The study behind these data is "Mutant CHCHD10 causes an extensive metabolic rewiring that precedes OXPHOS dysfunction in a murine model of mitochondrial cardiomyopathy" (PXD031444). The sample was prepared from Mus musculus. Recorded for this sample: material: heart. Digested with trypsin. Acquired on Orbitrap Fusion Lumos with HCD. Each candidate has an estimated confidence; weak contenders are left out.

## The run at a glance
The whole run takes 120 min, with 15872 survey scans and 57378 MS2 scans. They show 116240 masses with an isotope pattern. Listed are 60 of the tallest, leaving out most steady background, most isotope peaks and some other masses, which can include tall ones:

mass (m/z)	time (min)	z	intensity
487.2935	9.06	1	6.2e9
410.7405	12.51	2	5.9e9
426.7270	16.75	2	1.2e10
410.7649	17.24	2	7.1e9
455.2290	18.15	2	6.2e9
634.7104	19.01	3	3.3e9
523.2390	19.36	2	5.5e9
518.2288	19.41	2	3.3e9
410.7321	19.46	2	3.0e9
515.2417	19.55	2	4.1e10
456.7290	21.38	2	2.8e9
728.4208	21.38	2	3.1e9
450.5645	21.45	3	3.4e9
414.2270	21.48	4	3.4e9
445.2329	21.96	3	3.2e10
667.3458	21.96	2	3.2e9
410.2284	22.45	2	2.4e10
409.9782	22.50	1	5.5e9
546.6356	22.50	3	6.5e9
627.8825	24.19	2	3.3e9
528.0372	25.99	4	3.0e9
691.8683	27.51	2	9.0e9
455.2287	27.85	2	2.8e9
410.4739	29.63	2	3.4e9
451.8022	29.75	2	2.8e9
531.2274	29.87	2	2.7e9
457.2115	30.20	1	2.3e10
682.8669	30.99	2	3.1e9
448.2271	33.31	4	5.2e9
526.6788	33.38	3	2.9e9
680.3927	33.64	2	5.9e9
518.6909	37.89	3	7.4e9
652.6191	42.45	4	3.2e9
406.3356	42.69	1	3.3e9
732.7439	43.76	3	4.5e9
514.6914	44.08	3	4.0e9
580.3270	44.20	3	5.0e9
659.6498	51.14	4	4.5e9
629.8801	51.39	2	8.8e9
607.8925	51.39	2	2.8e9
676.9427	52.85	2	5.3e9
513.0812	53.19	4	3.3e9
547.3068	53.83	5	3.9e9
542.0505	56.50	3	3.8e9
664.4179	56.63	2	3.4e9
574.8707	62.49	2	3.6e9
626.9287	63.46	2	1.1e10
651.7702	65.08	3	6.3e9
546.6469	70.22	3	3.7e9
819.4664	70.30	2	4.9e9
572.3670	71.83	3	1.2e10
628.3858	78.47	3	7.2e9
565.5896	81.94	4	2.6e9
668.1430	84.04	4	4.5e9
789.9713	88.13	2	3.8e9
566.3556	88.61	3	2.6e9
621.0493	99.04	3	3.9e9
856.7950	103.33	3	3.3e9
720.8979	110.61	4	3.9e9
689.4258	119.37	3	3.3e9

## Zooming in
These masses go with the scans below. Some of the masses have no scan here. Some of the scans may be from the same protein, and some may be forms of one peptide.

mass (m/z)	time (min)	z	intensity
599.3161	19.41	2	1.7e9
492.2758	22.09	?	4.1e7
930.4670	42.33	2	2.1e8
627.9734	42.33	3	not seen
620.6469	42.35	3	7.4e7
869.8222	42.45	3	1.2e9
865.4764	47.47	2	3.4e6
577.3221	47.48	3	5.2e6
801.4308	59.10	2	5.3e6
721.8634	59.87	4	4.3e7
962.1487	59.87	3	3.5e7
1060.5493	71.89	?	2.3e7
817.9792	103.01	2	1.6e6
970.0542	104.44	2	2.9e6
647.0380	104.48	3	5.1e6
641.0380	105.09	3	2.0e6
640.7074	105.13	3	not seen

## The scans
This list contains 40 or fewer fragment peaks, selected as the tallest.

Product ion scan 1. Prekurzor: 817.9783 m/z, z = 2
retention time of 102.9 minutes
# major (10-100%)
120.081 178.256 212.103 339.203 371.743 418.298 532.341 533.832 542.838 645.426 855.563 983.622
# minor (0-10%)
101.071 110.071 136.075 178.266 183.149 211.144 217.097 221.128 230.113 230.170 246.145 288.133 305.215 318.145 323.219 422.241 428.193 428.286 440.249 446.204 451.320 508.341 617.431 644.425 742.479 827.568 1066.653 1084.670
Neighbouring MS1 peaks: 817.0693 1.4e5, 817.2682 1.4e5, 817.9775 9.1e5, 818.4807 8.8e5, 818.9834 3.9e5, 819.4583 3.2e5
Matched peaks: 246.145 y(2) +LN, 418.298 b(1) +[+304.2071]-I, 532.341 b(2) +N, 645.426 b(3) +L, 742.479 b(4) +P, 855.563 b(5) +I, 983.622 b(6) +Q, 1084.670 b(7) +T, 1066.653 b(7)-H2O, 617.431 a(3), 827.568 a(5), 183.149 internal LP-CO, 211.144 internal LP, 212.103 internal QT-H2O, 230.113 internal QT, 339.203 internal PIQ, 440.249 internal PIQT, 101.071 Q immonium, 120.081 F immonium, 305.215 whole tag
Proposed sequence: [+304.2071]-INLPIQTFSALN (near certain)
From: Desmin (Des, P31001)

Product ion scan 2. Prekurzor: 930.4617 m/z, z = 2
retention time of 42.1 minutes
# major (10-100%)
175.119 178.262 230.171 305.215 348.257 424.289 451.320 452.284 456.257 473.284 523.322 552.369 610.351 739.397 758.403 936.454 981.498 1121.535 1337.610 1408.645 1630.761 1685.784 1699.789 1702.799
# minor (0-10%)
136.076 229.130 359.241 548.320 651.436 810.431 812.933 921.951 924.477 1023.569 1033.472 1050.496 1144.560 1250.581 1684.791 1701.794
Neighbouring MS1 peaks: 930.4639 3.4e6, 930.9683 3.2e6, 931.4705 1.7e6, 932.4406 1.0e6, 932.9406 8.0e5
Matched peaks: 175.119 y(1) +R, 359.241 y(3) +IA, 473.284 y(4) +N, 936.454 y(8), 1050.496 y(9) +N, 1121.535 y(10) +A, 1250.581 y(11) +E, 1337.610 y(12) +S, 1408.645 y(13) +A, 452.284 b(1) +[+304.2071]-F, 523.322 b(2) +A, 610.351 b(3) +S, 739.397 b(4) +E, 810.431 b(5) +A, 924.477 b(6) +N, 981.498 b(7) +G, 1144.560 b(8) +Y, 229.130 y(2)-NH3, 456.257 y(4)-NH3, 1033.472 y(9)-NH3, 424.289 a(1), 921.951 parent-NH3^2+, 136.076 Y immonium, 305.215 whole tag
Proposed sequence: [+304.2071]-FASEANGYQDNIAR (near certain)
From: Desmin (Des, P31001)

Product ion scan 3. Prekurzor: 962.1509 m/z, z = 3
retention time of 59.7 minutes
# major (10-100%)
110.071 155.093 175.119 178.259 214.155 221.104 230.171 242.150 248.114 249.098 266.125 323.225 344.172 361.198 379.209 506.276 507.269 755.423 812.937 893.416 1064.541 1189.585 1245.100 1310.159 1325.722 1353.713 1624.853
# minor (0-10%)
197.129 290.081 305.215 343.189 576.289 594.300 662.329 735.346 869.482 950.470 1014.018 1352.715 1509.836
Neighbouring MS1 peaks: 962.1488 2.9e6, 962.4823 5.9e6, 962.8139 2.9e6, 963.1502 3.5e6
Matched peaks: 175.119 y(1) +R, 506.276 y(4) +SLM, 735.346 y(6) +ND, 893.416 y(8) +GT, 1325.722 y(9) +K[+304.2071], 1509.836 y(11) +AL, 755.423 y(11)^2+, 1624.853 y(12) +D, 812.937 y(12)^2+, 869.482 y(13)^2+ +I, 1014.018 y(15)^2+ +C[+57.0215]E, 1064.541 y(16)^2+ +T, 1189.585 y(18)^2+ +SY, 1310.159 y(20)^2+ +IQ, 266.125 b(2) +HQ, 379.209 b(3) +I, 507.269 b(4) +Q, 594.300 b(5) +S, 1245.100 y(19)-NH3^2+, 248.114 b(2)-H2O, 249.098 b(2)-NH3, 361.198 b(3)-H2O, 576.289 b(5)-H2O, 214.155 internal QI-CO, 242.150 internal QI, 290.081 internal C[+57.0215]E, 110.071 H immonium, 305.215 whole tag
Proposed sequence: HQIQSYTC[+57.0215]EIDALK[+304.2071]GTNDSLMR (near certain)
From: Desmin (Des, P31001)

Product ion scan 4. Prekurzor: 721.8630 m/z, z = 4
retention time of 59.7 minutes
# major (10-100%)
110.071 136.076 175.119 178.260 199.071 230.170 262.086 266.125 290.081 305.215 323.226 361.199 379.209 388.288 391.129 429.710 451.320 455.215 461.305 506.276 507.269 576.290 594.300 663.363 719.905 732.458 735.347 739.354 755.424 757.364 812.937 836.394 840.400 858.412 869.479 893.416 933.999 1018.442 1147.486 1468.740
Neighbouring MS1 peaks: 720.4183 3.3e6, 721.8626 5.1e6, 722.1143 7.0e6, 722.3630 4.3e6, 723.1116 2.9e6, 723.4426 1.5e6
Same neutral mass as scan 3, at another charge and at about the same time. Recurring here: scan 3's b(5), y(1), y(4), y(6), y(8), y(11)^2+, y(12)^2+ and y(13)^2+.
Matched peaks: 175.119 y(1) +R, 506.276 y(4) +SLM, 735.347 y(6) +ND, 836.394 y(7) +T, 893.416 y(8) +G, 663.363 y(9)^2+ +K[+304.2071], 719.905 y(10)^2+ +L, 755.424 y(11)^2+ +A, 812.937 y(12)^2+ +D, 869.479 y(13)^2+ +I, 933.999 y(14)^2+ +E, 266.125 b(2) +HQ, 379.209 b(3) +I, 507.269 b(4) +Q, 594.300 b(5) +S, 757.364 b(6) +Y, 858.412 b(7) +T, 429.710 b(7)^2+, 1018.442 b(8) +C[+57.0215], 1147.486 b(9) +E, 361.199 b(3)-H2O, 576.290 b(5)-H2O, 739.354 b(6)-H2O, 840.400 b(7)-H2O, 262.086 internal TC[+57.0215], 290.081 internal C[+57.0215]E, 391.129 internal TC[+57.0215]E, 732.458 internal DALK[+304.2071], 110.071 H immonium, 136.076 Y immonium, 305.215 whole tag
Proposed sequence: HQIQSYTC[+57.0215]EIDALK[+304.2071]GTNDSLMR (near certain)
From: Desmin (Des, P31001)

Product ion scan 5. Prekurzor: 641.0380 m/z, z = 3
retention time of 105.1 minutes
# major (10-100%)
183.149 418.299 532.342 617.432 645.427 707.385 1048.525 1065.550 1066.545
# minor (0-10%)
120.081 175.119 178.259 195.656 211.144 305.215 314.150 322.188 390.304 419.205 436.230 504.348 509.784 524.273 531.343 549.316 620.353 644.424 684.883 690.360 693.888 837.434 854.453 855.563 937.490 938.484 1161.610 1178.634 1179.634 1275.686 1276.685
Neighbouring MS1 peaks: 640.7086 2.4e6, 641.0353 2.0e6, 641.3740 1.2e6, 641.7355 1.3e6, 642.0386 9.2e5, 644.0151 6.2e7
Against scan 1, this peptide measures about 286.15 Da heavier. Shared peaks include that scan's b(1), b(2), b(3) and b(5).
Matched peaks: 175.119 y(1) +R, 322.188 y(2) +F, 436.230 y(3) +N, 549.316 y(4) +L, 620.353 y(5) +A, 707.385 y(6) +S, 854.453 y(7) +F, 418.299 b(1) +[+304.2071]-I, 532.342 b(2) +N, 645.427 b(3) +L, 855.563 b(5) +PI, 419.205 y(3)-NH3, 690.360 y(6)-NH3, 837.434 y(7)-NH3, 937.490 y(8)-H2O, 1048.525 y(9)-H2O, 1161.610 y(10)-H2O, 390.304 a(1), 504.348 a(2), 617.432 a(3), 183.149 internal LP-CO, 211.144 internal LP, 120.081 F immonium, 305.215 whole tag
Proposed sequence: [+304.2071]-INLPIQ[-17.0265]TFSALNFR (likely)
From: Desmin (Des, P31001), if the peptide is right

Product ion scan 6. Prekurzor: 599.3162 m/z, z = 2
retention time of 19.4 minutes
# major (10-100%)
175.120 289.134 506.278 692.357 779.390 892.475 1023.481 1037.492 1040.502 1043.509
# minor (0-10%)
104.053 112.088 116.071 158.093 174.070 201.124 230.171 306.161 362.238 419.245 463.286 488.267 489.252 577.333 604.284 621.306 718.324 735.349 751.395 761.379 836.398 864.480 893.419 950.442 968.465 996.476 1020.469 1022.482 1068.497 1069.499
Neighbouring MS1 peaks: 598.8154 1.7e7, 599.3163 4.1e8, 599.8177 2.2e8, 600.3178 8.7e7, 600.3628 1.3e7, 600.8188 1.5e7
Against scan 4, this peptide measures about 1686.81 Da lighter. Shared peaks include that scan's y(1), y(4), y(6) and y(7).
Matched peaks: 175.120 y(1) +R, 306.161 y(2) +M, 419.245 y(3) +L, 506.278 y(4) +S, 621.306 y(5) +D, 735.349 y(6) +N, 836.398 y(7) +T, 362.238 b(1) +[+304.2071]-G, 463.286 b(2) +T, 577.333 b(3) +N, 692.357 b(4) +D, 779.390 b(5) +S, 892.475 b(6) +L, 158.093 y(1)-NH3, 289.134 y(2)-NH3, 488.267 y(4)-H2O, 489.252 y(4)-NH3, 604.284 y(5)-NH3, 718.324 y(6)-NH3, 761.379 b(5)-H2O, 751.395 a(5), 864.480 a(6), 201.124 internal SL, 104.053 M immonium, 112.088 R-NH3 immonium
Proposed sequence: [+304.2071]-GTNDSLMR (near certain)
From: Desmin (Des, P31001)

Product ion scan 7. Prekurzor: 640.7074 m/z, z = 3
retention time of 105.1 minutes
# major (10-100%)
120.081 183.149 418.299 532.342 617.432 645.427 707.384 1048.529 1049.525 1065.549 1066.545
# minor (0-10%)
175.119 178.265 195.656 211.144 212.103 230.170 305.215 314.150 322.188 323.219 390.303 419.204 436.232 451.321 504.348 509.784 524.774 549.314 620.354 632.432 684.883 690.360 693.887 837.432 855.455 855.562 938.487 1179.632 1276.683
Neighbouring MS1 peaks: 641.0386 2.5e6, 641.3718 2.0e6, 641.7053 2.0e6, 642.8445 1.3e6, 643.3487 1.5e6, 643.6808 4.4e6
Against scan 1, this peptide measures about 285.16 Da heavier. Recurring here: scan 1's b(1), b(2), b(3) and b(5).
Matched peaks: 175.119 y(1) +R, 322.188 y(2) +F, 436.232 y(3) +N, 549.314 y(4) +L, 620.354 y(5) +A, 707.384 y(6) +S, 1065.549 y(9) +QT[-18.0106]F, 418.299 b(1) +[+304.2071]-I, 532.342 b(2) +N, 645.427 b(3) +L, 855.562 b(5) +PI, 419.204 y(3)-NH3, 690.360 y(6)-NH3, 837.432 y(7)-NH3, 1048.529 y(9)-NH3, 390.303 a(1), 504.348 a(2), 617.432 a(3), 183.149 internal LP-CO, 211.144 internal LP, 212.103 internal QT[-18.0106], 120.081 F immonium, 305.215 whole tag
Proposed sequence: [+304.2071]-INLPIQT[-18.0106]FSALNFR (very likely)
From: Desmin (Des, P31001)

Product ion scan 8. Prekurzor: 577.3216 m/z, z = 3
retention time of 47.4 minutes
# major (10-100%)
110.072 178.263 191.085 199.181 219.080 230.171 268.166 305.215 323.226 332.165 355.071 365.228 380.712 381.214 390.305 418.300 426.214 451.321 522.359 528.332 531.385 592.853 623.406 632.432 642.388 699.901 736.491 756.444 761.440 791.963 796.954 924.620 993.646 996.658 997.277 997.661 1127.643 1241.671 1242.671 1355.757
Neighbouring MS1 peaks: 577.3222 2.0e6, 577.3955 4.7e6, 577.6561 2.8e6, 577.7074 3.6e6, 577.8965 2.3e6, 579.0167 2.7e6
Matched peaks: 451.321 y(1) +K[+304.2071], 528.332 y(6)^2+, 592.853 y(7)^2+ +E, 642.388 y(8)^2+ +V, 699.901 y(9)^2+ +D, 756.444 y(10)^2+ +L, 791.963 y(11)^2+ +A, 219.080 b(2) +M[+15.9949]A, 332.165 b(3) +L, 268.166 b(3)-CH4SO, 191.085 a(2), 305.215 whole tag
Proposed sequence: M[+15.9949]ALDVEIATYRK[+304.2071] (near certain)
From: Desmin (Des, P31001)

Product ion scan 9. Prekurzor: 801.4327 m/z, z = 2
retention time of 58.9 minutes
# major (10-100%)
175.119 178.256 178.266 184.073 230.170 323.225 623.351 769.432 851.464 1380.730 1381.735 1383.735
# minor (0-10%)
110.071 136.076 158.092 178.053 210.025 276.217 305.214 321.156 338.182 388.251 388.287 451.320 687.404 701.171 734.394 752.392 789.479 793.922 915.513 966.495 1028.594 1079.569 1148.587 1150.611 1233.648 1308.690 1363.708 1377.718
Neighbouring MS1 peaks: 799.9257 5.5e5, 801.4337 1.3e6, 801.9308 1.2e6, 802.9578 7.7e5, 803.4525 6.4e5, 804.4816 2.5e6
Matched peaks: 175.119 y(1) +R, 338.182 y(2) +Y, 623.351 y(5) +IAT, 752.392 y(6) +E, 851.464 y(7) +V, 966.495 y(8) +D, 1079.569 y(9) +L, 1150.611 y(10) +A, 158.092 y(1)-NH3, 321.156 y(2)-NH3, 687.404 b(4)-CH4SO, 915.513 b(6)-CH4SO, 1028.594 b(7)-CH4SO, 769.432 parent-CH4SO^2+, 136.076 Y immonium, 305.214 whole tag
Proposed sequence: [+304.2071]-M[+15.9949]ALDVEIATYR (near certain)
From: Desmin (Des, P31001)

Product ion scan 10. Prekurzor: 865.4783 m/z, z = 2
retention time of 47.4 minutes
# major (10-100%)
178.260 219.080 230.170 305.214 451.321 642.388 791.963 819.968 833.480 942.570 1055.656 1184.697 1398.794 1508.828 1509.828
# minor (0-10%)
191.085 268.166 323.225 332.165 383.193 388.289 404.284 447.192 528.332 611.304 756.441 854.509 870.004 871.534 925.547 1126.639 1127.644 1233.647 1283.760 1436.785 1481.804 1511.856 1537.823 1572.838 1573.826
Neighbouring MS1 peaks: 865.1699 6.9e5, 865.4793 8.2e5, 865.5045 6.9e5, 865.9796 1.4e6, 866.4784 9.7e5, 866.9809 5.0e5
Same neutral mass as scan 8, in a different charge state and at about the same time. Shared peaks include that scan's b(2), b(3), y(1), y(6)^2+, y(8)^2+, y(10)^2+ and y(11)^2+.
Matched peaks: 451.321 y(1) +K[+304.2071], 871.534 y(4) +TYR, 942.570 y(5) +A, 1055.656 y(6) +I, 528.332 y(6)^2+, 1184.697 y(7) +E, 1283.760 y(8) +V, 642.388 y(8)^2+, 1398.794 y(9) +D, 756.441 y(10)^2+ +L, 791.963 y(11)^2+ +A, 219.080 b(2) +M[+15.9949]A, 332.165 b(3) +L, 447.192 b(4) +D, 854.509 y(4)-NH3, 925.547 y(5)-NH3, 268.166 b(3)-CH4SO, 383.193 b(4)-CH4SO, 611.304 b(6)-CH4SO, 191.085 a(2), 833.480 parent-CH4SO^2+, 305.214 whole tag
Proposed sequence: M[+15.9949]ALDVEIATYRK[+304.2071] (near certain)
From: Desmin (Des, P31001)

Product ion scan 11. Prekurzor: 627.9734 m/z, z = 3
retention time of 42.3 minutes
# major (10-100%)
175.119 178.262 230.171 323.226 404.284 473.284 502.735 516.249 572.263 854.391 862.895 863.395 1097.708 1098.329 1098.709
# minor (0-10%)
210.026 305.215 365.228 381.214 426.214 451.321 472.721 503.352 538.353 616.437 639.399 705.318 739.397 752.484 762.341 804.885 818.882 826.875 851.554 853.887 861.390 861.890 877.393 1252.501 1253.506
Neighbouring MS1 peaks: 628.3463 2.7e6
Matched peaks: no assignments
Proposed sequence: not identified

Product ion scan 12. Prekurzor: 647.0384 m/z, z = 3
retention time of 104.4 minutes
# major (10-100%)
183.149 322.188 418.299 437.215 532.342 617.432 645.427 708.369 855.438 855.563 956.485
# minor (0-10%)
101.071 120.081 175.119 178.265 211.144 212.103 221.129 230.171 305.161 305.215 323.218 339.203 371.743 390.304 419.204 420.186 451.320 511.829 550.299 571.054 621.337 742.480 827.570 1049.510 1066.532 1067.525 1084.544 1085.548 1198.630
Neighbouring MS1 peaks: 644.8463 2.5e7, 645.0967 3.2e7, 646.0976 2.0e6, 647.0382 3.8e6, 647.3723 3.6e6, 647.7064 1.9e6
Against scan 7, this peptide measures about 18.99 Da heavier. Recurring here: that scan's b(1), b(2), b(3), b(5), y(1) and y(2). Moved by the same mass: scan 7's y(9) to 1084.544.
Matched peaks: 175.119 y(1) +R, 322.188 y(2) +F, 437.215 y(3) +N[+0.9840], 550.299 y(4) +L, 621.337 y(5) +A, 708.369 y(6) +S, 855.438 y(7) +F, 956.485 y(8) +T, 1084.544 y(9) +Q, 418.299 b(1) +[+304.2071]-I, 532.342 b(2) +N, 645.427 b(3) +L, 742.480 b(4) +P, 855.563 b(5) +I, 305.161 y(2)-NH3, 419.204 y(3)-H2O, 420.186 y(3)-NH3, 1066.532 y(9)-H2O, 1067.525 y(9)-NH3, 390.304 a(1), 617.432 a(3), 827.570 a(5), 183.149 internal LP-CO, 211.144 internal LP, 339.203 internal PIQ, 101.071 Q immonium, 120.081 F immonium, 305.215 whole tag, 1085.548 y(9) 13C
Proposed sequence: [+304.2071]-INLPIQTFSALN[+0.9840]FR (near certain)
From: Desmin (Des, P31001)

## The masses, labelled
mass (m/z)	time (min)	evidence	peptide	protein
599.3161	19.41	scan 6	[+304.2071]-GTNDSLMR	Des
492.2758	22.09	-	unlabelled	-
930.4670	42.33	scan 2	[+304.2071]-FASEANGYQDNIAR	Des
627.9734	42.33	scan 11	unlabelled	-
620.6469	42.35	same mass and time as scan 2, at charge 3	[+304.2071]-FASEANGYQDNIAR	Des
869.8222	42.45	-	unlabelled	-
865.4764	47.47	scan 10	M[+15.9949]ALDVEIATYRK[+304.2071]	Des
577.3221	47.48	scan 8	M[+15.9949]ALDVEIATYRK[+304.2071]	Des
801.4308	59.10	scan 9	[+304.2071]-M[+15.9949]ALDVEIATYR	Des
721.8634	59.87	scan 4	HQIQSYTC[+57.0215]EIDALK[+304.2071]GTNDSLMR	Des
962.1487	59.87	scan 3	HQIQSYTC[+57.0215]EIDALK[+304.2071]GTNDSLMR	Des
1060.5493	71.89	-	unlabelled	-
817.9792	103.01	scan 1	[+304.2071]-INLPIQTFSALN	Des
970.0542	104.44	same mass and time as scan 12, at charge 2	[+304.2071]-INLPIQTFSALN[+0.9840]FR	Des
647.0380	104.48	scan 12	[+304.2071]-INLPIQTFSALN[+0.9840]FR	Des
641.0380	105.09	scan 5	[+304.2071]-INLPIQ[-17.0265]TFSALNFR (uncertain)	Des, if the peptide is right
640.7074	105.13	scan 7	[+304.2071]-INLPIQT[-18.0106]FSALNFR	Des

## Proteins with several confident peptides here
- Scans 1, 2, 3, 4, 6, 7, 8, 9, 10 and 12: 7 peptides of Desmin (Des, P31001). These scans cover residues 325-346, 355-368, 395-406 and 415-428 of its 469 residues. Scan 5 may belong here too.